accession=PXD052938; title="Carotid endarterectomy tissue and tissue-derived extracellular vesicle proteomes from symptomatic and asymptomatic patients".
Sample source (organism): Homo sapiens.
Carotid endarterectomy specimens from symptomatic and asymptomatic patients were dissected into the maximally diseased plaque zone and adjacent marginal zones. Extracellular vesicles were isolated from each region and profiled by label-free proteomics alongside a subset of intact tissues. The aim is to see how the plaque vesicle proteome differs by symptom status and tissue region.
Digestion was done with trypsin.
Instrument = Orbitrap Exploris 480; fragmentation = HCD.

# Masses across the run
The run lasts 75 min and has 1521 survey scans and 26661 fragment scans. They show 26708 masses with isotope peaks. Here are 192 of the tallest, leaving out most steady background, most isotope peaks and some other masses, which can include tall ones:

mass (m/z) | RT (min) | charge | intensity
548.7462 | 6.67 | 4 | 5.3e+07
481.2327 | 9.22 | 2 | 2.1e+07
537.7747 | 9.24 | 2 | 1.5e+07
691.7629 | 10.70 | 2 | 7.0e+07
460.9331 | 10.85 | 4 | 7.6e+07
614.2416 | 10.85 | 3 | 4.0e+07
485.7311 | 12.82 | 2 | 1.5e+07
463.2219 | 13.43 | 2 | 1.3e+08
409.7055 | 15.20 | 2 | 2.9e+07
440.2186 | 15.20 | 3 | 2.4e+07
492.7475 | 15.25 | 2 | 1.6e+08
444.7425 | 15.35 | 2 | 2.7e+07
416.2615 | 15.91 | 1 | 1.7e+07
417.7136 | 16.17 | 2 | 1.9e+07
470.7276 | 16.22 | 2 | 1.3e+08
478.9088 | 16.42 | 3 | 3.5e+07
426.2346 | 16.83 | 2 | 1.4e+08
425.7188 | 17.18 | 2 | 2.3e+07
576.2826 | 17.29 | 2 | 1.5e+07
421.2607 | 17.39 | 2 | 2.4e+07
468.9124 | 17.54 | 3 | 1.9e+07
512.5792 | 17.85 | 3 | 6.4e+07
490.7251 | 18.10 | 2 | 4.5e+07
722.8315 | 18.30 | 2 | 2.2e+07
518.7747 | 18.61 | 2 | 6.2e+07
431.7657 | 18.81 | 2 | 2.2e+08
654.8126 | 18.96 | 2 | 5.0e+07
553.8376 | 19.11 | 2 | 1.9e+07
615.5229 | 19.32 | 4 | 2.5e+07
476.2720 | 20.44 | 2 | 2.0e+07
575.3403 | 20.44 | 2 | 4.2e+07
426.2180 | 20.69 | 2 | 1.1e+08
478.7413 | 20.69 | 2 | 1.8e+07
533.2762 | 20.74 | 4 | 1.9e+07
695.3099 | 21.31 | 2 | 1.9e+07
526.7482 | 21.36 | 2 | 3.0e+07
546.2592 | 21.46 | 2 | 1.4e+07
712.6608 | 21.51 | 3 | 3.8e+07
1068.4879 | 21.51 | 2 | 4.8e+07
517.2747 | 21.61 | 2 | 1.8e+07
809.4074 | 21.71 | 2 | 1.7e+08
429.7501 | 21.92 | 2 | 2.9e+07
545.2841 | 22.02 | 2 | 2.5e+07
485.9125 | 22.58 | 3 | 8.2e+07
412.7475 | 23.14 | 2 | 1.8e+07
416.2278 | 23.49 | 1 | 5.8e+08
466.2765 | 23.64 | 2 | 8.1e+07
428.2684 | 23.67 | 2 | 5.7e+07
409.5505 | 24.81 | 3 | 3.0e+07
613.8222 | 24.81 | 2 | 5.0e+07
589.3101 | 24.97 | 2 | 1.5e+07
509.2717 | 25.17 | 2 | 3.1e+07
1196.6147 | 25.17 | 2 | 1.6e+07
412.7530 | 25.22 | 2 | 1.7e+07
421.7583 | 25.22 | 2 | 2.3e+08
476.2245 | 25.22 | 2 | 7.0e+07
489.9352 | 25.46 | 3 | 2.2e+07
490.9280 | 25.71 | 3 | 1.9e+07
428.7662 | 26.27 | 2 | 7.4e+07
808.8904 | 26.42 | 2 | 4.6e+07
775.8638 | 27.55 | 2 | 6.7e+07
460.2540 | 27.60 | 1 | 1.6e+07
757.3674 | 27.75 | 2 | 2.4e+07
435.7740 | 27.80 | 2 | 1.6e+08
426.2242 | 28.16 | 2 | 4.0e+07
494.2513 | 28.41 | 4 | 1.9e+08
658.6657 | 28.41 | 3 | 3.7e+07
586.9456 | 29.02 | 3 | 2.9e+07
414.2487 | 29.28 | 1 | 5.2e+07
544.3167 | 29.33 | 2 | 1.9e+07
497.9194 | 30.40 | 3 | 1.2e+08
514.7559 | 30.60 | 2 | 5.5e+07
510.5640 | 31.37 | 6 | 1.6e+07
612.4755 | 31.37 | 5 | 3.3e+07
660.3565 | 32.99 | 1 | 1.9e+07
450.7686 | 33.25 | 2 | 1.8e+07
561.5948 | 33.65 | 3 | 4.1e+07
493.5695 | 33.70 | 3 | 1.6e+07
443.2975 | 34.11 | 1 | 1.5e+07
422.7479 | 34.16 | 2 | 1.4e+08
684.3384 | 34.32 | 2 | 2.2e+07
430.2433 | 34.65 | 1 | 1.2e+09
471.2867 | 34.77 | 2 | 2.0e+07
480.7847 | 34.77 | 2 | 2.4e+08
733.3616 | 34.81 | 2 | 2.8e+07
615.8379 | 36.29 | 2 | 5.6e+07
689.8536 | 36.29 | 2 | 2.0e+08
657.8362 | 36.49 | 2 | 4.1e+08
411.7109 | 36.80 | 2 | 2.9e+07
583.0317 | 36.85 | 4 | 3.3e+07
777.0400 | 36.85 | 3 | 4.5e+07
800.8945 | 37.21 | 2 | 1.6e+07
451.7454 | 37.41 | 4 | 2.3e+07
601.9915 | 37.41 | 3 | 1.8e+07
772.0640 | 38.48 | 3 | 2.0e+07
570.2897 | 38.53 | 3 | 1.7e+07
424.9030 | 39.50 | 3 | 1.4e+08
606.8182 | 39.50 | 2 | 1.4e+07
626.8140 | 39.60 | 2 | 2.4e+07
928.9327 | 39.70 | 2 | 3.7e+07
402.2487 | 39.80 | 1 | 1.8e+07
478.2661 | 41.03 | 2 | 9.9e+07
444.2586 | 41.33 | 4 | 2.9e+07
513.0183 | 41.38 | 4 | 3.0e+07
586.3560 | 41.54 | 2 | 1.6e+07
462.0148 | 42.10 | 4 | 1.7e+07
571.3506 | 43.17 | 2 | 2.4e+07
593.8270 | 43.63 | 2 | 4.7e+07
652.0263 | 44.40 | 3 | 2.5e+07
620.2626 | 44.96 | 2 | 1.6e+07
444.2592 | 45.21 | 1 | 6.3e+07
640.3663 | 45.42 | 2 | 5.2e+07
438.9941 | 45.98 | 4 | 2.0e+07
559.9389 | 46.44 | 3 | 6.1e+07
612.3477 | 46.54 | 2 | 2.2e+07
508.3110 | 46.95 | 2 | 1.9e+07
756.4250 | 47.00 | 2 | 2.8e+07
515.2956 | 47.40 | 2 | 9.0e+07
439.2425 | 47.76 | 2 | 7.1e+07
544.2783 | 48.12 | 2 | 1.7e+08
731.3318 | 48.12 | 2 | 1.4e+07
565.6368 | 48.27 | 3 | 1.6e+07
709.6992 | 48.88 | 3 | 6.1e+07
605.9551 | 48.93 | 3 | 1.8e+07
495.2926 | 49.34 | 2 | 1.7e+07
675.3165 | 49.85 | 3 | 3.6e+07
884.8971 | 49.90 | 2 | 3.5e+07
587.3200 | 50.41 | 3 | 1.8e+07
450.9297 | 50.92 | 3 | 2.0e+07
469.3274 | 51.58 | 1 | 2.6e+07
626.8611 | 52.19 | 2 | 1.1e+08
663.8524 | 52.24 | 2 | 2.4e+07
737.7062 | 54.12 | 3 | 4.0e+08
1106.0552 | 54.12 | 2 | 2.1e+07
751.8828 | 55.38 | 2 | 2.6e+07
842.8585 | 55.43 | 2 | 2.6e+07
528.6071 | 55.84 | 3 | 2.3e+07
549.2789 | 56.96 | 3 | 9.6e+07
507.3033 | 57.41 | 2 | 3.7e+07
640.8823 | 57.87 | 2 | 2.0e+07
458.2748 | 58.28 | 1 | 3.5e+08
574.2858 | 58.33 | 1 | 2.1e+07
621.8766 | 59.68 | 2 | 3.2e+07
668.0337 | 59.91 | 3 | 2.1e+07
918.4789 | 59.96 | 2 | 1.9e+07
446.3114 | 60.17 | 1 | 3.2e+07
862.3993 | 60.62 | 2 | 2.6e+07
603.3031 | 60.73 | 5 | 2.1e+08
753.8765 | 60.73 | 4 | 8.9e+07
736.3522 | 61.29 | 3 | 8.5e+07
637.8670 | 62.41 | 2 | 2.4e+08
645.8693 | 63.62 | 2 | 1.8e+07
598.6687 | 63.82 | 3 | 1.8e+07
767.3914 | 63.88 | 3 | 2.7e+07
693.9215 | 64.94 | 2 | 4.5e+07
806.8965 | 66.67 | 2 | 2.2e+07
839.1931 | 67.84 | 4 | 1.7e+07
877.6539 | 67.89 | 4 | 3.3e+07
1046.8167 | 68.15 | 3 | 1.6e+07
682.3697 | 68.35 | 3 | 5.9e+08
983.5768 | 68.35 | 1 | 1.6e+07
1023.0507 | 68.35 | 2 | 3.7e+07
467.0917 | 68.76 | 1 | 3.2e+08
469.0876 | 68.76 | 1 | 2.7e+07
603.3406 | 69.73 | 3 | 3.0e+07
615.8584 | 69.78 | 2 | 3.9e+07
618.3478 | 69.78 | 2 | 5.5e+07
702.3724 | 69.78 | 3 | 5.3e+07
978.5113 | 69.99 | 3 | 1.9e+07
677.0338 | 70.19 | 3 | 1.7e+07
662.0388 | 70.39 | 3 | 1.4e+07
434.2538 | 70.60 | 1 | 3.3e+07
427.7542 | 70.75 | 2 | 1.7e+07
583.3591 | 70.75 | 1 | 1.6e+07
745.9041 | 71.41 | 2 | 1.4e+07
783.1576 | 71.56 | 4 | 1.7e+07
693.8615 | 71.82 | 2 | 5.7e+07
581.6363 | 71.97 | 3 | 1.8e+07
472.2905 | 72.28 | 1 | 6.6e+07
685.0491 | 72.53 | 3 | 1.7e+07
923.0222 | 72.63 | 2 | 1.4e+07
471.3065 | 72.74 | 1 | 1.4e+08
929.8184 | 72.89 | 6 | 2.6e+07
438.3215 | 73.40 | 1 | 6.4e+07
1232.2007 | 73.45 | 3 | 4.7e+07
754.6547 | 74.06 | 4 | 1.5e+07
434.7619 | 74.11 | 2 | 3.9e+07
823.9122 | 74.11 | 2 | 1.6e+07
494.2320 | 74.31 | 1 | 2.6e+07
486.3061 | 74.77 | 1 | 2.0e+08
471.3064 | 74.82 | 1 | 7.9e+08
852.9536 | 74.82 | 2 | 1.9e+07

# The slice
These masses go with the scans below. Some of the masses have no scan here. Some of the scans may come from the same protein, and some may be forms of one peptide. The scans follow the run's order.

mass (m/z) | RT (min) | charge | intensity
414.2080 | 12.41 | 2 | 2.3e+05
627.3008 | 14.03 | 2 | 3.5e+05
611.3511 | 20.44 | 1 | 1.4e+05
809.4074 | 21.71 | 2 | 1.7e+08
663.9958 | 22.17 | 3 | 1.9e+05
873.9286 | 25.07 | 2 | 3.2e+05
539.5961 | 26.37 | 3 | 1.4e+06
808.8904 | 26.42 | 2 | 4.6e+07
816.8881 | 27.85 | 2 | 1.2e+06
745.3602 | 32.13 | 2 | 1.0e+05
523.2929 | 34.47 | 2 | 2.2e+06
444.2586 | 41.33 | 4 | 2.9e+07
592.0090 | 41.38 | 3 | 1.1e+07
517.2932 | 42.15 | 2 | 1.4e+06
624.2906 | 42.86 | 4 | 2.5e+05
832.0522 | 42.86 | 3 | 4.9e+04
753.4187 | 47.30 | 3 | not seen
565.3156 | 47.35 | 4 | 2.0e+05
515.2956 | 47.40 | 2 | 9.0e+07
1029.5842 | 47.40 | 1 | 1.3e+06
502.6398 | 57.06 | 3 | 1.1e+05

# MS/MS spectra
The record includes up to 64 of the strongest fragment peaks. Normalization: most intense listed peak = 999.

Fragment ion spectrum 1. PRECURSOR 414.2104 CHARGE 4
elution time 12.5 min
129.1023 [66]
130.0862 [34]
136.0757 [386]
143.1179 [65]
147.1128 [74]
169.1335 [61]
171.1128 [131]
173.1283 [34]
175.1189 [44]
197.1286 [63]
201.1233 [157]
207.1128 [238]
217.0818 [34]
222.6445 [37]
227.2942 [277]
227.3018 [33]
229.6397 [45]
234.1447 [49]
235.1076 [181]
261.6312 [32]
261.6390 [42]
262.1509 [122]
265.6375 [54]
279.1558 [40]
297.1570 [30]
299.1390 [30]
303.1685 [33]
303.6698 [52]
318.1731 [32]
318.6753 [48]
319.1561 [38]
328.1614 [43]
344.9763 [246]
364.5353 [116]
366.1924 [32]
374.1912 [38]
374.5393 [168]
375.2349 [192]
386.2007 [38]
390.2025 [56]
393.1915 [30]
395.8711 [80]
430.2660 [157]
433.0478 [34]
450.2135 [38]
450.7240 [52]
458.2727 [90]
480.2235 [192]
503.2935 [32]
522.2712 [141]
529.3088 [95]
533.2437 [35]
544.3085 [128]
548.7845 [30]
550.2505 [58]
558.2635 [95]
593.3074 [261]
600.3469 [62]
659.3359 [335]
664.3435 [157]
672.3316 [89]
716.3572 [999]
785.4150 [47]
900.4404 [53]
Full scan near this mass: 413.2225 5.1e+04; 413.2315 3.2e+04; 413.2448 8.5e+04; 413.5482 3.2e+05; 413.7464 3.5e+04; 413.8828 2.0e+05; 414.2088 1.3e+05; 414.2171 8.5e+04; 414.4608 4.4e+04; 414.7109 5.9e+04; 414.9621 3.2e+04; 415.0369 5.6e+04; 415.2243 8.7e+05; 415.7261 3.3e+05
Fragment ions: y_1 (147.11); y_5++ (279.16); y_6 (672.33); y_7 (785.42); y_8 (900.44); y_8++ (450.72); y_10++ (548.78); y_10+++ (366.19); b_5 (558.26); b_6++ (328.16); y_1-H2O (129.10); y_1-NH3 (130.09); y_2-NH3 (201.12); b_6-H2O++ (319.16)
Top hit: GERQSPVDIDTHTAK (0.90)
Source protein: Carbonic anhydrase 2 (CA2, P00918)

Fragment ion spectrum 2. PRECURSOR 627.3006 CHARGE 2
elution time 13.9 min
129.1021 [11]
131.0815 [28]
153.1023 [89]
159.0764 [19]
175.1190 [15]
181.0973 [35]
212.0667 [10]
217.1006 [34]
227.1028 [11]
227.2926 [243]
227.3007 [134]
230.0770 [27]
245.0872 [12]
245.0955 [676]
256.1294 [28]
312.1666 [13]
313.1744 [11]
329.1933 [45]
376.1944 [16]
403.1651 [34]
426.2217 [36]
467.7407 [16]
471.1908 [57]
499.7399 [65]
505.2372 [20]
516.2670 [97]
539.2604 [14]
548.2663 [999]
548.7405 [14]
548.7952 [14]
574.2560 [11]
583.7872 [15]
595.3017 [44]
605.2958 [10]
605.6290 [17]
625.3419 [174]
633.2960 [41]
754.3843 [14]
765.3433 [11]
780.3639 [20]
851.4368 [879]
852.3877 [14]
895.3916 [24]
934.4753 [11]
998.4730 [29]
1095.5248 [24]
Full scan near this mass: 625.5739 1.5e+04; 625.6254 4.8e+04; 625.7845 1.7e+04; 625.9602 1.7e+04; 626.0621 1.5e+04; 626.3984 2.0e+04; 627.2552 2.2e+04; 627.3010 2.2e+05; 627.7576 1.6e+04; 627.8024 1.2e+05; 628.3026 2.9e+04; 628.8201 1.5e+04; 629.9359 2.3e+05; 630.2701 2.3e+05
Fragment ions: y_1 (175.12); y_3 (329.19); y_6 (625.34); y_6++ (313.17); y_7 (754.38); y_8 (851.44); y_8++ (426.22); y_9 (998.47); y_9++ (499.74); y_10 (1095.52); y_10++ (548.27); y_11++ (583.79); b_2 (159.08); b_3 (256.13); b_4 (403.17); y_3-NH3 (312.17); y_9-CH4SO (934.48); y_9-CH4SO++ (467.74); y_10-CH4SO++ (516.27); y_10-H2O++ (539.26); a_2 (131.08); precursor-CH4SO++ (595.30); PM(+15.99)-CO internal (217.10); PE internal (227.10); PM(+15.99) internal (245.10); PM(+15.99)PE internal (471.19)
Top hit: SAPM(+15.99)PEPQAPGR (0.99)
Source protein: Immunoglobulin heavy constant mu (IGHM, P01871) (or a close relative)

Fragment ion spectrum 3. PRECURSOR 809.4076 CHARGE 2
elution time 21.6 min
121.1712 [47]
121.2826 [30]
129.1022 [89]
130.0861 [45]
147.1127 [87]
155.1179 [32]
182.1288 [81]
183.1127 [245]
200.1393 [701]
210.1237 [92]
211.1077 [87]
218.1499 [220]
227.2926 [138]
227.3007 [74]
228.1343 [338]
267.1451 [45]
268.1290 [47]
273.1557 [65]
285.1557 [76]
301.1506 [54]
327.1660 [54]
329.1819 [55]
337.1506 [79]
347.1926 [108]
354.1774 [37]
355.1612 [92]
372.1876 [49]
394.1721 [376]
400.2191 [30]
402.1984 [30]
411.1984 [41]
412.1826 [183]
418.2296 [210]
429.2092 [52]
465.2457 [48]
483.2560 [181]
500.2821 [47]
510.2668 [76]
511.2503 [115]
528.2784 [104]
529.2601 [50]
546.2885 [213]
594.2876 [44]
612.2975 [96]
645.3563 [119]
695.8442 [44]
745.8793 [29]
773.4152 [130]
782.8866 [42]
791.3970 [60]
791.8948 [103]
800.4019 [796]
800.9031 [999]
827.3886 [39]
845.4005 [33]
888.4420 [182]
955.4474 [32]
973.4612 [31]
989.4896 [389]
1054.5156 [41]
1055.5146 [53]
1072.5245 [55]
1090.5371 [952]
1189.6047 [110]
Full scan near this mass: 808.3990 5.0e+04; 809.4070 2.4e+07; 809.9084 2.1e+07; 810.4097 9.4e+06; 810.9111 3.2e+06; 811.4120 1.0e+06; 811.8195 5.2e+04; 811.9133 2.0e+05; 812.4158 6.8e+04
Fragment ions: y_1 (147.11); y_2 (218.15); y_3 (347.19); y_4 (418.23); y_5 (546.29); y_6 (645.36); y_7 (773.42); y_8 (888.44); y_9 (989.49); y_10 (1090.54); y_11 (1189.60); y_14++ (695.84); b_2 (228.13); b_3 (285.16); b_4 (372.19); b_5 (429.21); b_6 (528.28); b_9 (845.40); b_10 (973.46); b_11 (1072.52); y_1-H2O (129.10); y_1-NH3 (130.09); y_3-H2O (329.18); y_4-H2O (400.22); y_5-NH3 (529.26); b_2-H2O (210.12); b_2-NH3 (211.11); b_3-H2O (267.15); b_3-NH3 (268.13); b_4-H2O (354.18); b_4-NH3 (355.16); b_5-H2O (411.20); b_5-NH3 (412.18); b_6-H2O (510.27); b_6-NH3 (511.25); b_7-NH3 (612.30); b_9-H2O (827.39); b_10-H2O (955.45); b_11-H2O (1054.52); a_2 (200.14); a_6 (500.28); precursor-H2O++ (800.40); VGSG internal (301.15); precursor-H2O++ isotope (800.90); b_11-H2O isotope (1055.51)
Top hit: QVGSGVTTDQVQAEAK (0.99)
Source protein: Immunoglobulin heavy constant mu (IGHM, P01871) (or a close relative)

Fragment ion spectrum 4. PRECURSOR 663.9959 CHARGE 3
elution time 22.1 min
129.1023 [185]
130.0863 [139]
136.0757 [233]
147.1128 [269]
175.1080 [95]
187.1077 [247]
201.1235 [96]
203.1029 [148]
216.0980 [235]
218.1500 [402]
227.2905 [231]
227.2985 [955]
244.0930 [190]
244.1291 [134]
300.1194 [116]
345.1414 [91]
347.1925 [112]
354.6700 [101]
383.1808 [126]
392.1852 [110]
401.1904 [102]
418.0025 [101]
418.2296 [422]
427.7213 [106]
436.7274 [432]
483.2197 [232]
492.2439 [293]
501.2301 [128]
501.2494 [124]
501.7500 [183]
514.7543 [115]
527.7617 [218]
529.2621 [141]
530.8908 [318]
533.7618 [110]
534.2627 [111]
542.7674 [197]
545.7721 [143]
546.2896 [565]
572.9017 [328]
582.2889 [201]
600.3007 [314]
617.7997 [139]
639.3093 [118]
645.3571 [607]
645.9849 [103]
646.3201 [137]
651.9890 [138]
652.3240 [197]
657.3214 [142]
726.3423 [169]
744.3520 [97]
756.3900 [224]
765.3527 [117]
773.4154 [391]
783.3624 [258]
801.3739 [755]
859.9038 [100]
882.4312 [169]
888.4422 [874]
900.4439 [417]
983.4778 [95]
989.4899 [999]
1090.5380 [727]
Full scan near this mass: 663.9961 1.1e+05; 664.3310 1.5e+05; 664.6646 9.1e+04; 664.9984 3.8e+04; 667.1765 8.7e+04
Against scan 3, this peptide measures about 372.17 Da heavier. The peaks in common include that scan's y_3, y_4, y_5, y_6, y_7, y_8, y_9 and y_10. Shifted by that mass: scan 3's b_2 to 600.30 (b_5 here), b_3 to 657.32 (b_6 here), b_4 to 744.35 (b_7 here), b_5 to 801.37 (b_8 here), b_6 to 900.44 (b_9 here).
Fragment ions: y_1 (147.11); y_2 (218.15); y_3 (347.19); y_4 (418.23); y_5 (546.29); y_6 (645.36); y_7 (773.42); y_8 (888.44); y_9 (989.49); y_10 (1090.54); y_10++ (545.77); b_4 (501.23); b_5 (600.30); b_6 (657.32); b_7 (744.35); b_8 (801.37); b_8++ (401.19); b_9 (900.44); b_10++ (501.25); y_1-H2O (129.10); y_1-NH3 (130.09); y_2-NH3 (201.12); y_5-NH3 (529.26); y_7-NH3 (756.39); b_4-H2O (483.22); b_5-H2O (582.29); b_6-H2O (639.31); b_7-H2O (726.34); b_8-H2O (783.36); b_8-H2O++ (392.19); b_9-H2O (882.43); b_10-H2O (983.48); b_10-H2O++ (492.24); b_11-H2O++ (542.77); TT-CO internal (175.11); TT internal (203.10); DQ-CO internal (216.10); DQ internal (244.09); GK(+58.01) internal (244.13); TDQ internal (345.14)
Top hit: EGK(+58.01)QVGSGVTTDQVQAEAK (0.70) / something else (0.30)
Source protein: Immunoglobulin heavy constant mu (IGHM, P01871) (or a close relative), if the peptide is right

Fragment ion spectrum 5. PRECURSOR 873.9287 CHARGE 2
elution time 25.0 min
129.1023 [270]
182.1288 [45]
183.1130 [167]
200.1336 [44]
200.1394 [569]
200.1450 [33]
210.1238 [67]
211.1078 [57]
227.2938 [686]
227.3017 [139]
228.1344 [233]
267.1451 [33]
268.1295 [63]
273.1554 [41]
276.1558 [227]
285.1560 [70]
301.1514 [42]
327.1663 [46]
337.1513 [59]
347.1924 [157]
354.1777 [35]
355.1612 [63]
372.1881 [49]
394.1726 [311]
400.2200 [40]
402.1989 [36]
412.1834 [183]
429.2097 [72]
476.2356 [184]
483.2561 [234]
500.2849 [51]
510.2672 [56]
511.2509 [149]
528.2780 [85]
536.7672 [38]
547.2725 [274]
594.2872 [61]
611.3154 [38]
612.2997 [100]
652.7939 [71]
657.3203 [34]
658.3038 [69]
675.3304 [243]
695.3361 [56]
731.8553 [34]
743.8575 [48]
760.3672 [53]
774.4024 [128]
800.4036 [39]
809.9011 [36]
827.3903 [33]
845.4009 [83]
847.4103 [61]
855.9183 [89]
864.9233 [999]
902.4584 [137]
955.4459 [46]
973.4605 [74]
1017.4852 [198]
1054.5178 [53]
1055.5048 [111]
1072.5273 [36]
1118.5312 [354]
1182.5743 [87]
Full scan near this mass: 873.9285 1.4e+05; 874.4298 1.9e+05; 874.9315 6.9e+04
Relative to scan 3, the neutral mass is about 129.04 Da heavier. The peaks in common include scan 3's b_2, b_3, b_4, b_5, b_6, b_9, b_10 and b_11. Moved by the same mass: that scan's y_1 to 276.16 (y_2 here), y_2 to 347.19 (y_3 here), y_3 to 476.24 (y_4 here), y_4 to 547.27 (y_5 here), y_5 to 675.33 (y_6 here).
Fragment ions: y_2 (276.16); y_3 (347.19); y_4 (476.24); y_5 (547.27); y_6 (675.33); y_7 (774.40); y_8 (902.46); y_9 (1017.49); y_10 (1118.53); y_14++ (731.86); y_15++ (760.37); y_16++ (809.90); b_2 (228.13); b_3 (285.16); b_4 (372.19); b_5 (429.21); b_6 (528.28); b_9 (845.40); b_10 (973.46); b_11 (1072.53); b_16++ (800.40); y_6-H2O (657.32); y_6-NH3 (658.30); b_2-H2O (210.12); b_2-NH3 (211.11); b_3-H2O (267.15); b_3-NH3 (268.13); b_4-H2O (354.18); b_4-NH3 (355.16); b_5-NH3 (412.18); b_6-H2O (510.27); b_6-NH3 (511.25); b_7-H2O (611.32); b_7-NH3 (612.30); b_9-H2O (827.39); b_10-H2O (955.45); b_11-H2O (1054.52); b_11-NH3 (1055.50); b_12-H2O (1182.57); a_2 (200.14); a_6 (500.28); precursor-H2O++ (864.92); VGSG internal (301.15); AEAK internal (400.22)
Top hit: QVGSGVTTDQVQAEAKE (0.99)
Source protein: Immunoglobulin heavy constant mu (IGHM, P01871) (or a close relative)

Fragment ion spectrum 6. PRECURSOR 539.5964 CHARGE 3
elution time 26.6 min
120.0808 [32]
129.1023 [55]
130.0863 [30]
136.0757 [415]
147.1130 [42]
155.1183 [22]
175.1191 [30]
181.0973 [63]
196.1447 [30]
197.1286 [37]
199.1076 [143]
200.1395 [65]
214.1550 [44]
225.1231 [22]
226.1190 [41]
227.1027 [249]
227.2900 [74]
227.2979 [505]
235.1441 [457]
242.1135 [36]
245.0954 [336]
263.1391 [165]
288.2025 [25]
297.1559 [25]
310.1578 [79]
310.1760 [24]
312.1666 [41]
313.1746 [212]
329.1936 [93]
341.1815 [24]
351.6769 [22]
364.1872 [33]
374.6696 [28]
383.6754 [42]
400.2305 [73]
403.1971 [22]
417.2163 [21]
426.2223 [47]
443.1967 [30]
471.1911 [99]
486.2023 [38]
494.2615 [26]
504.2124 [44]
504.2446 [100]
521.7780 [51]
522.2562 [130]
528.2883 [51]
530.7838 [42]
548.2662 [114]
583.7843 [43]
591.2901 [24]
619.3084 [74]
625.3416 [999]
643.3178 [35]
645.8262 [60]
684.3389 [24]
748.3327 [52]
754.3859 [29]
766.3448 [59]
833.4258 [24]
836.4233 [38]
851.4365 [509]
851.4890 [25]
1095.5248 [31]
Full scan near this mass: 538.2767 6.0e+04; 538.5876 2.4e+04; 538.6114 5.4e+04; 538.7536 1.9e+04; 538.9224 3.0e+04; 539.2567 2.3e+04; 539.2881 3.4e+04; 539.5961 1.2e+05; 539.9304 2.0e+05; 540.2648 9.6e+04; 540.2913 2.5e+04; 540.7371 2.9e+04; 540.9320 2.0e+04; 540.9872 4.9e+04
Relative to scan 2, this peptide measures about 363.18 Da heavier. Shared peaks include scan 2's y_6, y_6++, y_7, y_8, y_8++, y_10, y_10++ and y_11++. Shifted by that mass: scan 2's b_2 to 522.26 (b_5 here), b_3 to 619.31 (b_6 here), b_4 to 766.34 (b_7 here).
Fragment ions: y_1 (175.12); y_3 (329.19); y_4 (400.23); y_5 (528.29); y_6 (625.34); y_6++ (313.17); y_7 (754.39); y_8 (851.44); y_8++ (426.22); y_10 (1095.52); y_10++ (548.27); y_11++ (583.78); b_2 (263.14); b_3 (364.19); b_5 (522.26); b_6 (619.31); b_7 (766.34); y_3-NH3 (312.17); y_8-H2O (833.43); y_8-H2O++ (417.22); b_5-H2O (504.24); b_7-H2O (748.33); a_2 (235.14); a_5 (494.26); PE-CO internal (199.11); PQ internal (226.12); PE internal (227.10); PM(+15.99) internal (245.10); PQA internal (297.16); PM(+15.99)PE internal (471.19); immonium Y (136.08)
Top hit: YVTSAPM(+15.99)PEPQAPGR (0.99)
Source protein: Immunoglobulin heavy constant mu (IGHM, P01871) (or a close relative)

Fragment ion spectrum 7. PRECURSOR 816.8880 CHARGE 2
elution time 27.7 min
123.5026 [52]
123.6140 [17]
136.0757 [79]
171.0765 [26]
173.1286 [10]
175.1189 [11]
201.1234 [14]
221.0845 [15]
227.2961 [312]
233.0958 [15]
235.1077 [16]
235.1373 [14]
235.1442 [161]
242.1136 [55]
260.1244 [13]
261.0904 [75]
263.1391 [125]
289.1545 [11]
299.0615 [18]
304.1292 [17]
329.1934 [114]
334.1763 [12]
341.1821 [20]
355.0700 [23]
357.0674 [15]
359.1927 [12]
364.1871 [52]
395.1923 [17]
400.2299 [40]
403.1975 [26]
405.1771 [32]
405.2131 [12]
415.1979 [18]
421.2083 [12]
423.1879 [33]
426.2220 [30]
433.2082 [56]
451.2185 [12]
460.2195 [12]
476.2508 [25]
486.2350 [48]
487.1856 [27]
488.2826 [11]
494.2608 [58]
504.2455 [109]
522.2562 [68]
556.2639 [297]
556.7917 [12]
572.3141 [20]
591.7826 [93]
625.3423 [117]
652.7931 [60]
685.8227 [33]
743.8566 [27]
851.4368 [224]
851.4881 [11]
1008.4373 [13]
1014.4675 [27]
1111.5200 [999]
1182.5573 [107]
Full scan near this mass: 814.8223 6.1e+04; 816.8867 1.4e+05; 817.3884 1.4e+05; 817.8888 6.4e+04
Compared with scan 6, the neutral mass is about 15.99 Da heavier. Recurring here: that scan's b_3, b_5, y_1, y_3, y_4, y_6, y_8 and y_8++. Moved by the same mass, divided by the ion's charge: that scan's y_10 to 1111.52, y_10++ to 556.26, y_11++ to 591.78.
Fragment ions: y_1 (175.12); y_3 (329.19); y_4 (400.23); y_6 (625.34); y_8 (851.44); y_8++ (426.22); y_9 (1014.47); y_10 (1111.52); y_10++ (556.26); y_11 (1182.56); y_11++ (591.78); y_13++ (685.82); b_2 (263.14); b_3 (364.19); b_4 (451.22); b_5 (522.26); b_9 (1008.44); b_4-H2O (433.21); b_5-H2O (504.25); a_2 (235.14); a_5 (494.26); VT-CO internal (173.13); VT internal (201.12); PM(+31.99)-CO internal (233.10); TSA-H2O internal (242.11); TSA internal (260.12); PM(+31.99) internal (261.09); VTSA internal (359.19); PM(+31.99)PE internal (487.19); immonium Y (136.08)
Top hit: YVTSAPM(+31.99)PEPQAPGR (0.90)
Source protein: Immunoglobulin heavy constant mu (IGHM, P01871) (or a close relative)

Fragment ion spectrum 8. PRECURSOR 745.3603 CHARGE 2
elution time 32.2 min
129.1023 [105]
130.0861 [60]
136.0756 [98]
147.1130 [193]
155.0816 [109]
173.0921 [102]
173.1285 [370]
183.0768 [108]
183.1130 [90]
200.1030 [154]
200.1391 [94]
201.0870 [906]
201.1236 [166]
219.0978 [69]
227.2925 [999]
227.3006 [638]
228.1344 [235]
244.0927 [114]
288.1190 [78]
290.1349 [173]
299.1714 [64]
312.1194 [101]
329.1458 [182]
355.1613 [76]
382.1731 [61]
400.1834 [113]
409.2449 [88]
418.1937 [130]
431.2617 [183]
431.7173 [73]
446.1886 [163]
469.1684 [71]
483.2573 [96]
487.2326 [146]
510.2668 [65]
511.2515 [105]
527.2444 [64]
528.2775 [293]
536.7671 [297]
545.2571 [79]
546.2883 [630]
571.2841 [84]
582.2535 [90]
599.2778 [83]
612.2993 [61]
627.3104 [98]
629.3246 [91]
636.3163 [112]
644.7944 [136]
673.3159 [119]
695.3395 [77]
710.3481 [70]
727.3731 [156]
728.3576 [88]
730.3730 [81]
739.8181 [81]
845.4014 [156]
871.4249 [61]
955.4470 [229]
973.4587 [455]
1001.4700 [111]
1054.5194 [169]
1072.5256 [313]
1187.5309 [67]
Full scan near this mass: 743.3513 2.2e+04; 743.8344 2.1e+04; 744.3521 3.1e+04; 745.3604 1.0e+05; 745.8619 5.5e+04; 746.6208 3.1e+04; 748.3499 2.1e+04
Compared with scan 3, this peptide measures about 128.09 Da lighter. Recurring here: that scan's b_2, b_6, b_9, b_10 and b_11. Moved by the same mass: that scan's y_3 to 219.10 (y_2 here), y_4 to 290.13 (y_3 here), y_5 to 418.19 (y_4 here).
Fragment ions: y_2 (219.10); y_3 (290.13); y_4 (418.19); b_2 (228.13); b_6 (528.28); b_7 (629.32); b_8 (730.37); b_9 (845.40); b_10 (973.46); b_11 (1072.53); y_2-H2O (201.09); y_4-H2O (400.18); y_6-H2O (627.31); b_4-NH3 (355.16); b_6-H2O (510.27); b_6-NH3 (511.25); b_7-NH3 (612.30); b_10-H2O (955.45); b_11-H2O (1054.52); a_2 (200.14); VQA internal (299.17); QAE internal (329.15); TTDQ internal (446.19)
Top hit: QVGSGVTTDQVQAEA (0.99)
Source protein: Immunoglobulin heavy constant mu (IGHM, P01871) (or a close relative)

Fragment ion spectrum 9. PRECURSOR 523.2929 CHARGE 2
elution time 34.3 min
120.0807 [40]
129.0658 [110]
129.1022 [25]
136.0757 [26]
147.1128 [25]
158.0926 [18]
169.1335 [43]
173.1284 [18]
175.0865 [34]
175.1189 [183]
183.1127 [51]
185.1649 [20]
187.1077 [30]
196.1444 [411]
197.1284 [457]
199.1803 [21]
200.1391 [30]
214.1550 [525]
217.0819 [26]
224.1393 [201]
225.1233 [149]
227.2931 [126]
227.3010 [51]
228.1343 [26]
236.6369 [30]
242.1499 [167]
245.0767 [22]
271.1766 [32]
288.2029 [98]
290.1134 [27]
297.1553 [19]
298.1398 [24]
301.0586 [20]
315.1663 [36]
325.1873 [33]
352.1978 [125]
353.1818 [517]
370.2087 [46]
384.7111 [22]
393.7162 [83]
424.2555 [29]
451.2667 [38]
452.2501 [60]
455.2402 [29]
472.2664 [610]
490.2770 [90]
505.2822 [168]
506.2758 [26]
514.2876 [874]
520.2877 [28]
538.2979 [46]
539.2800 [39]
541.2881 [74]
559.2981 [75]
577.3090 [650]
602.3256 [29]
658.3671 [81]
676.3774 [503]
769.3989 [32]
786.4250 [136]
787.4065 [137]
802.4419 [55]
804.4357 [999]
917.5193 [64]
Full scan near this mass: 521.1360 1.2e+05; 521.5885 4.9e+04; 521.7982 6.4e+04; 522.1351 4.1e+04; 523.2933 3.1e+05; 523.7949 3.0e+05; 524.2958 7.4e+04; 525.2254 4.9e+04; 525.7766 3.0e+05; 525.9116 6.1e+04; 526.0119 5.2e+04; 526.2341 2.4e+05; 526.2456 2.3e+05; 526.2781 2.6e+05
Fragment ions: y_1 (175.12); y_2 (288.20); y_3 (490.28); y_4 (577.31); y_5 (676.38); y_6 (804.44); y_7 (917.52); b_2 (242.15); b_3 (370.21); y_1-NH3 (158.09); y_2-NH3 (271.18); y_3-H2O (472.27); y_4-H2O (559.30); y_5-H2O (658.37); y_6-H2O (786.43); y_6-NH3 (787.41); y_6-H2O++ (393.72); b_2-H2O (224.14); b_2-NH3 (225.12); b_3-H2O (352.20); b_3-NH3 (353.18); b_4-H2O (451.27); b_4-NH3 (452.25); b_5-H2O (538.30); b_5-NH3 (539.28); a_2 (214.16); precursor-H2O++ (514.29); VS internal (187.11); QV-CO internal (200.14); QV internal (228.13); SW(+15.99) internal (290.11); QVS-H2O internal (297.16); QVS internal (315.17)
Top hit: QIQVSW(+15.99)LR (0.90)
Source protein: Immunoglobulin heavy constant mu (IGHM, P01871)

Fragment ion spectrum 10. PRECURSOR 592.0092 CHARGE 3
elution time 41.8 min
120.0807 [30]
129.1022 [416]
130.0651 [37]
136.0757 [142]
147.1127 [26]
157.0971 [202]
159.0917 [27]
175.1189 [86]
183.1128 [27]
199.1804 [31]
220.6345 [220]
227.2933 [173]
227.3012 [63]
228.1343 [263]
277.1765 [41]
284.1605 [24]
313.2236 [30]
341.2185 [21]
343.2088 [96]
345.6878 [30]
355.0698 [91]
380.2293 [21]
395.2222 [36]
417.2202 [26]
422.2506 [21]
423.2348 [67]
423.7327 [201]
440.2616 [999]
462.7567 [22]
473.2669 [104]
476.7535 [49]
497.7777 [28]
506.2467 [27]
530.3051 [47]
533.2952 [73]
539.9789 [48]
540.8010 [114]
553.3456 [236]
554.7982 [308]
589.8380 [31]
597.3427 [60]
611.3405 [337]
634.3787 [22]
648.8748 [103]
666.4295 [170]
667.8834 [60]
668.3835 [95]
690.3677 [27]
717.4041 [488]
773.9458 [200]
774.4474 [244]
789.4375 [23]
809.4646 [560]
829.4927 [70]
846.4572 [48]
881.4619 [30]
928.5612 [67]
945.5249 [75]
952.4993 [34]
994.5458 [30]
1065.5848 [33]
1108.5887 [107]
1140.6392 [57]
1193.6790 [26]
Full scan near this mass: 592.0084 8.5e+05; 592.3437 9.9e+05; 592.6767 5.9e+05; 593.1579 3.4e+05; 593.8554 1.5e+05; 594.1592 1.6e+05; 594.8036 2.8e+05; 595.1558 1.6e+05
Fragment ions: y_1 (175.12); y_3 (343.21); y_4 (440.26); y_4++ (220.63); y_5 (553.35); y_5++ (277.18); y_6 (666.43); y_7 (829.49); y_8 (928.56); y_10 (1140.64); y_11++ (648.87); y_12++ (717.40); y_13++ (773.95); y_14++ (809.46); y_14+++ (539.98); b_2 (157.10); b_3 (228.13); b_4 (341.22); b_6 (634.38); b_8 (846.46); b_8++ (423.73); b_9 (945.52); b_9++ (473.27); b_10 (1108.59); b_10++ (554.80); b_11++ (611.34); b_12++ (667.88); y_4-H2O (422.25); y_4-NH3 (423.23); a_2 (129.10); a_4 (313.22); HRPD internal (506.25); immonium Y (136.08); b_12++ isotope (668.38); y_13++ isotope (774.45)
Top hit: GVALHRPDVYLLPPAR (0.99)
Source protein: Immunoglobulin heavy constant mu (IGHM, P01871) (or a close relative)

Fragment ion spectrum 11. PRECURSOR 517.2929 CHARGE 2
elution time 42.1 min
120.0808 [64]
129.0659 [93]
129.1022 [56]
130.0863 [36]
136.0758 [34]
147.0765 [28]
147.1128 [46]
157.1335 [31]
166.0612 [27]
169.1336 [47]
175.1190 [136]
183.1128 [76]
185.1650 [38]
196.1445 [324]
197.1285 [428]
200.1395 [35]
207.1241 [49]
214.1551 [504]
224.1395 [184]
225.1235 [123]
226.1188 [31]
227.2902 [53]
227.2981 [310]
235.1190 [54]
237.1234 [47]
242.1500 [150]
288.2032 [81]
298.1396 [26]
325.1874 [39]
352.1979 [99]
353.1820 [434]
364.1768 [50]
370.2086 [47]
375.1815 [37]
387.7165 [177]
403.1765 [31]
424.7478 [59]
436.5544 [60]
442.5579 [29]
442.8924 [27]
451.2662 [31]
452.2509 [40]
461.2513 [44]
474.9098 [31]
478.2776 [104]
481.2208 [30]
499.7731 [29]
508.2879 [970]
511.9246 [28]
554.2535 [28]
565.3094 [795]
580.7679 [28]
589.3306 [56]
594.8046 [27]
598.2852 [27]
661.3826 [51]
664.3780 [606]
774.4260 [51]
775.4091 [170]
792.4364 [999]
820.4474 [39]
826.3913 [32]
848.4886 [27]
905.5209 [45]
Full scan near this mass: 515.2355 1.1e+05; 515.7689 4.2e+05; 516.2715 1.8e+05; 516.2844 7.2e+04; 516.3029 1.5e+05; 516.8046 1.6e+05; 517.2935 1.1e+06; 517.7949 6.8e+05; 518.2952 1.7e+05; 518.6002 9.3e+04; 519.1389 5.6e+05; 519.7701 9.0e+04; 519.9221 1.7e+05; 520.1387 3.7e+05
Compared with scan 9, this peptide measures about 12.00 Da lighter. Recurring here: that scan's b_2, b_3, y_1 and y_2. Shifted by that mass: scan 9's y_3 to 478.28, y_4 to 565.31, y_5 to 664.38, y_6 to 792.44, y_7 to 905.52.
Fragment ions: y_1 (175.12); y_2 (288.20); y_3 (478.28); y_4 (565.31); y_5 (664.38); y_6 (792.44); y_7 (905.52); b_2 (242.15); b_3 (370.21); y_3-NH3 (461.25); y_6-H2O (774.43); y_6-NH3 (775.41); y_6-H2O++ (387.72); b_2-H2O (224.14); b_2-NH3 (225.12); b_3-H2O (352.20); b_3-NH3 (353.18); b_4-H2O (451.27); b_4-NH3 (452.25); a_2 (214.16); precursor-H2O++ (508.29)
Top hit: QIQVSW(+3.99)LR (0.90)
Source protein: Immunoglobulin heavy constant mu (IGHM, P01871)

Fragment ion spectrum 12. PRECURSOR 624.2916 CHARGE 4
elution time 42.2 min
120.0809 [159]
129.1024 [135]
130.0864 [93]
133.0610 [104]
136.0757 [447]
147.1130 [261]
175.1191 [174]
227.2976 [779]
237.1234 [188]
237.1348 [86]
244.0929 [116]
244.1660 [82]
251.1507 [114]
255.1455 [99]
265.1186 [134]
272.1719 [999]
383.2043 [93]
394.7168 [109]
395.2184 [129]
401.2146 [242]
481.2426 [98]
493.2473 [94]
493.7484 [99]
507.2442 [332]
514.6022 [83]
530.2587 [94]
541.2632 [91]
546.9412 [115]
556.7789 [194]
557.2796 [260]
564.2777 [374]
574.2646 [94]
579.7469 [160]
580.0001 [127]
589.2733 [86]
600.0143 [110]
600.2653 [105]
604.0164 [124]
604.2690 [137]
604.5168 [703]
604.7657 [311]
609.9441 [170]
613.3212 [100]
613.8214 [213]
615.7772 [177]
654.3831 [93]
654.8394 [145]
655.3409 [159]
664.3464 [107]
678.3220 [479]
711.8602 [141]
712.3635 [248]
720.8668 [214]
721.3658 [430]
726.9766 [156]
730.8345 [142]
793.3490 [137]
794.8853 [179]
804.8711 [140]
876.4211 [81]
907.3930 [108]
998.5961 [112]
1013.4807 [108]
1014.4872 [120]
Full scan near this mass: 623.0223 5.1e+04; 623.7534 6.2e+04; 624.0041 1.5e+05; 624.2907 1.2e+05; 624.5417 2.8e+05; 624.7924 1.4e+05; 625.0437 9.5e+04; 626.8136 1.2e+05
Fragment ions: y_1 (175.12); y_2 (272.17); y_3 (401.21); y_4 (564.28); y_5 (678.32); y_6 (793.35); y_7 (907.39); b_2 (244.09); b_7 (876.42); b_8 (1013.48); b_8++ (507.24); b_9++ (556.78); b_10++ (613.32); b_12++ (720.87); y_2-NH3 (255.15); y_3-H2O (383.20); b_11-H2O++ (654.84); b_12-H2O++ (711.86); HV internal (237.13); immonium F (120.08); immonium Y (136.08); b_9++ isotope (557.28); b_11-H2O++ isotope (655.34); b_8 isotope (1014.49)
Top hit: DQTIRFDHVITNM(+15.99)NN(+0.98)NYEPR (0.90) / DQTIRFDHVITNM(+15.99)NNN(+0.98)YEPR (0.05)
Positional isomers that this scan does not fully resolve.
Source protein: Complement C1q subcomponent subunit B (C1QB, P02746)

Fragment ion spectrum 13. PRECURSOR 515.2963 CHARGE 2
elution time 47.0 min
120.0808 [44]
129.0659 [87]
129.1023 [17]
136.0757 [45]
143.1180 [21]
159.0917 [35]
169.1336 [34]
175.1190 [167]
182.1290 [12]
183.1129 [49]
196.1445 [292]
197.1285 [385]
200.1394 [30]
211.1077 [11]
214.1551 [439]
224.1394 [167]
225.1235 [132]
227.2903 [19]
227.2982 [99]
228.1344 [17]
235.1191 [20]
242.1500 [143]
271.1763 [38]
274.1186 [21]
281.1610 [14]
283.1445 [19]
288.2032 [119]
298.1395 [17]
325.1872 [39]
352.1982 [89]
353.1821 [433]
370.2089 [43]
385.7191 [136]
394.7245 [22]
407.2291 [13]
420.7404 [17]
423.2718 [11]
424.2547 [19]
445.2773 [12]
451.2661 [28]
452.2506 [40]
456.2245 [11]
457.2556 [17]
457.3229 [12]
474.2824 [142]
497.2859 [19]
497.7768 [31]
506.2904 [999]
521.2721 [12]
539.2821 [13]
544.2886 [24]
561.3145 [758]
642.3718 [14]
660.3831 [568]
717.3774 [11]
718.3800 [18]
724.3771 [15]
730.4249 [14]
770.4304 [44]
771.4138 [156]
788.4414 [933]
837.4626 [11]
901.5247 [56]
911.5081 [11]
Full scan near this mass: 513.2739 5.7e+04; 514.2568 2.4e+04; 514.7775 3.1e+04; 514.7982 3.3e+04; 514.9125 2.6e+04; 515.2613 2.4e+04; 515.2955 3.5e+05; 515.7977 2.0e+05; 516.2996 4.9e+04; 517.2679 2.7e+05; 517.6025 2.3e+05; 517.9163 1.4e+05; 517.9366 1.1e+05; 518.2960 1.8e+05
Compared with scan 11, the neutral mass is about 3.99 Da lighter. Shared peaks include that scan's b_2, b_3, y_1 and y_2. Moved by the same mass: scan 11's y_3 to 474.28, y_4 to 561.31, y_5 to 660.38, y_6 to 788.44, y_7 to 901.52.
Fragment ions: y_1 (175.12); y_2 (288.20); y_3 (474.28); y_4 (561.31); y_4++ (281.16); y_5 (660.38); y_6 (788.44); y_6++ (394.72); y_7 (901.52); y_7++ (451.27); b_2 (242.15); b_3 (370.21); y_2-NH3 (271.18); y_3-NH3 (457.26); y_4-NH3 (544.29); y_5-H2O (642.37); y_6-H2O (770.43); y_6-NH3 (771.41); y_6-H2O++ (385.72); b_2-H2O (224.14); b_2-NH3 (225.12); b_3-H2O (352.20); b_3-NH3 (353.18); b_4-NH3 (452.25); b_5-NH3 (539.28); b_6-H2O (724.38); b_7-H2O (837.46); a_2 (214.16); precursor-H2O++ (506.29); QV-CO internal (200.14); QV internal (228.13); SW internal (274.12); immonium W (159.09)
Top hit: QIQVSWLR (0.99)
Source protein: Immunoglobulin heavy constant mu (IGHM, P01871)

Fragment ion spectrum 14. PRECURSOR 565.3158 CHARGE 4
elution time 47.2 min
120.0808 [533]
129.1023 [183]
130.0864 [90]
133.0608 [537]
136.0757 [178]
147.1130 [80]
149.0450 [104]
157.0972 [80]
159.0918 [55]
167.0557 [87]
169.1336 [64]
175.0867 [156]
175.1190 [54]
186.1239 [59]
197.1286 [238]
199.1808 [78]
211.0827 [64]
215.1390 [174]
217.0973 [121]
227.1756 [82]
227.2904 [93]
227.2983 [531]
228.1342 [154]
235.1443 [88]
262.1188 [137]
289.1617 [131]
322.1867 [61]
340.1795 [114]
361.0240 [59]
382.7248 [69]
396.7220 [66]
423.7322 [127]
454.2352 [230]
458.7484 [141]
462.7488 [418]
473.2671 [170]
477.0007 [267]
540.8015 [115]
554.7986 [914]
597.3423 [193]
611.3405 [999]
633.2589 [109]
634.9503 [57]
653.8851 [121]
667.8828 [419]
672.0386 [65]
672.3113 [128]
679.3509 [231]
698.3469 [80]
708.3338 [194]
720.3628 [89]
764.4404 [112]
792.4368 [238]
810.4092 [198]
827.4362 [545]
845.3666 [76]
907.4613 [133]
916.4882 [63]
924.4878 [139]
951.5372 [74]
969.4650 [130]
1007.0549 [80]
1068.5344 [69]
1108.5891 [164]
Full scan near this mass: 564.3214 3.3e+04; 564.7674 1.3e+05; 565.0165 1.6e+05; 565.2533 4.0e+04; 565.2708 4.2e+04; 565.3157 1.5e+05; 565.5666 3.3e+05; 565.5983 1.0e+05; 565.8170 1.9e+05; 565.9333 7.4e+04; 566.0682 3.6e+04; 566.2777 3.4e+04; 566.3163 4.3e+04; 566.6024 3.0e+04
Against scan 10, this peptide measures about 484.23 Da heavier. Shared peaks include scan 10's b_2, b_3, b_8++, b_9++, b_10, b_10++, b_11++ and b_12++. Shifted by that mass, divided by the ion's charge: that scan's y_3 to 827.44 (y_7 here), y_4 to 924.49 (y_8 here), y_4++ to 462.75 (y_8++ here).
Fragment ions: y_1 (133.06); y_7 (827.44); y_8 (924.49); y_8++ (462.75); b_2 (157.10); b_3 (228.13); b_8++ (423.73); b_9++ (473.27); b_10 (1108.59); b_10++ (554.80); b_11++ (611.34); b_12++ (667.88); b_18++ (1007.05); y_7-NH3 (810.41); y_8-NH3 (907.46); y_8-NH3++ (454.24); a_2 (129.10); LL-CO internal (199.18); LL internal (227.18); ALH internal (322.19); PPAREQ internal (679.35); immonium Y (136.08)
Top hit: GVALHRPDVYLLPPAREQLN (0.99)
Source protein: Immunoglobulin heavy constant mu (IGHM, P01871) (or a close relative)

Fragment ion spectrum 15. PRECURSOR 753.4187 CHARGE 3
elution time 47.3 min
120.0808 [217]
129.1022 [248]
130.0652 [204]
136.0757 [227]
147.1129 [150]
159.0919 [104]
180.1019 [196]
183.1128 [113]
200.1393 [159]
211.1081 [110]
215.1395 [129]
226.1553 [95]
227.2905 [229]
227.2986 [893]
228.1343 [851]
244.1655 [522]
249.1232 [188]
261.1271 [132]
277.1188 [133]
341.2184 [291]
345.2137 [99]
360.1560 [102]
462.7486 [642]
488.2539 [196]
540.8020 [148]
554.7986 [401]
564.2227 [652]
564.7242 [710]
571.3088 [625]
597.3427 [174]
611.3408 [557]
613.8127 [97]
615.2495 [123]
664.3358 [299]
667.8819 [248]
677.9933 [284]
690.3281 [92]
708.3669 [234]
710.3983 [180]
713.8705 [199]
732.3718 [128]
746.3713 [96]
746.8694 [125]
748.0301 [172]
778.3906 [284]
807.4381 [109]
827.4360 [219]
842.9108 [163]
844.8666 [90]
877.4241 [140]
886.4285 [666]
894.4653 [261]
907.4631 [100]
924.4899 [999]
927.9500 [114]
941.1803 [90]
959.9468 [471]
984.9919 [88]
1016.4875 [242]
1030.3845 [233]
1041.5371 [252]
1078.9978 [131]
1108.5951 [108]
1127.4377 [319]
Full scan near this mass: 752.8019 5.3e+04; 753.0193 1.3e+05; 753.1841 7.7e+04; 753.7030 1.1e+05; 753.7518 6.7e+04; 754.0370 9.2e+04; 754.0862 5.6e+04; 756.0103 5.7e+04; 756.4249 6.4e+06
Same neutral mass as scan 14, in a different charge state and at about the same time. Shared peaks include that scan's b_3, b_10, b_10++, b_11++, b_12++, y_7, y_8 and y_8++.
Fragment ions: y_7 (827.44); y_8 (924.49); y_8++ (462.75); b_3 (228.13); b_4 (341.22); b_10 (1108.60); b_10++ (554.80); b_11++ (611.34); b_12++ (667.88); y_8-NH3 (907.46); a_2 (129.10); a_3 (200.14); immonium Y (136.08)
Top hit: GVALHRPDVYLLPPAREQLN (0.90)
Source protein: Immunoglobulin heavy constant mu (IGHM, P01871) (or a close relative)

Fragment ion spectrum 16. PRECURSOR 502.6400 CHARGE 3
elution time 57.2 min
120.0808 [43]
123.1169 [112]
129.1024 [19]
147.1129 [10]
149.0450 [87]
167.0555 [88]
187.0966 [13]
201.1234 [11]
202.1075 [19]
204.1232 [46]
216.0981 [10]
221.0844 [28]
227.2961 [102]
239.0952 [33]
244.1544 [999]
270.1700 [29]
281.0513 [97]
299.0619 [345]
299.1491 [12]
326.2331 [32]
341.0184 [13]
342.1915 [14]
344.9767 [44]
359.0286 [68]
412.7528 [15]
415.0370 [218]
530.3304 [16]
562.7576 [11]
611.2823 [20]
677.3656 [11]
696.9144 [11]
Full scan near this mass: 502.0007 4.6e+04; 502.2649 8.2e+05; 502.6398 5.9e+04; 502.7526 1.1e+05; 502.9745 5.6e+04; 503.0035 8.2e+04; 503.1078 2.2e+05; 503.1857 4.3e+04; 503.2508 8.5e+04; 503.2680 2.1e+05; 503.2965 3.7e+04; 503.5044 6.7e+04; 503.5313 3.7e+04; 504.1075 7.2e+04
Fragment ions: y_1 (147.11); y_8++ (412.75); y_13++ (696.91); y_1-H2O (129.10); a_2 (201.12)
Top hit: LDQVIIHVGALSLK (0.60) / something else (0.40)
Source protein: N-acetylneuraminate lyase (NPL, Q9BXD5), if the peptide is right

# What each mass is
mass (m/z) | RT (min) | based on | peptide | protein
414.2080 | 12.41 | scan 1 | GERQSPVDIDTHTAK | CA2
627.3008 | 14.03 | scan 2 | SAPM(+15.99)PEPQAPGR | IGHM (or a close relative)
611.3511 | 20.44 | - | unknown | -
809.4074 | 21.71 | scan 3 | QVGSGVTTDQVQAEAK | IGHM (or a close relative)
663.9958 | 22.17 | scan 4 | EGK(+58.01)QVGSGVTTDQVQAEAK (uncertain) | IGHM (or a close relative), if the peptide is right
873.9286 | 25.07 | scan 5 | QVGSGVTTDQVQAEAKE | IGHM (or a close relative)
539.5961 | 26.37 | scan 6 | YVTSAPM(+15.99)PEPQAPGR | IGHM (or a close relative)
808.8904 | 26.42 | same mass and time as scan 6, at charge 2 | YVTSAPM(+15.99)PEPQAPGR | IGHM (or a close relative)
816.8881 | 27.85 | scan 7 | YVTSAPM(+31.99)PEPQAPGR | IGHM (or a close relative)
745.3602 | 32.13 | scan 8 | QVGSGVTTDQVQAEA | IGHM (or a close relative)
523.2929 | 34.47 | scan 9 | QIQVSW(+15.99)LR | IGHM
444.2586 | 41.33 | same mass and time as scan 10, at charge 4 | GVALHRPDVYLLPPAR | IGHM (or a close relative)
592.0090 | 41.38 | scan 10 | GVALHRPDVYLLPPAR | IGHM (or a close relative)
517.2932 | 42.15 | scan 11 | QIQVSW(+3.99)LR | IGHM
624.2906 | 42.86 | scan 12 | DQTIRFDHVITNM(+15.99)NN(+0.98)NYEPR (site uncertain) | C1QB
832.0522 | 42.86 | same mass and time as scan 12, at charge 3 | DQTIRFDHVITNM(+15.99)NN(+0.98)NYEPR (site uncertain) | C1QB
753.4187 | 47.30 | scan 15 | GVALHRPDVYLLPPAREQLN | IGHM (or a close relative)
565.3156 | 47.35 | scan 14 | GVALHRPDVYLLPPAREQLN | IGHM (or a close relative)
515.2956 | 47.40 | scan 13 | QIQVSWLR | IGHM
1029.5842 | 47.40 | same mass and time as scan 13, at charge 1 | QIQVSWLR | IGHM
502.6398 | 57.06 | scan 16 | LDQVIIHVGALSLK (uncertain) | NPL, if the peptide is right

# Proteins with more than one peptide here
- Scans 2, 3, 5, 6, 7, 8, 9, 10, 11, 13, 14 and 15: 8 peptides of Immunoglobulin heavy constant mu (IGHM, P01871). These scans cover residues 143-150, 154-170, 323-342 and 377-391 of its 474 residues. 7 of the peptides could also come from a close relative. Scan 4 may belong here too.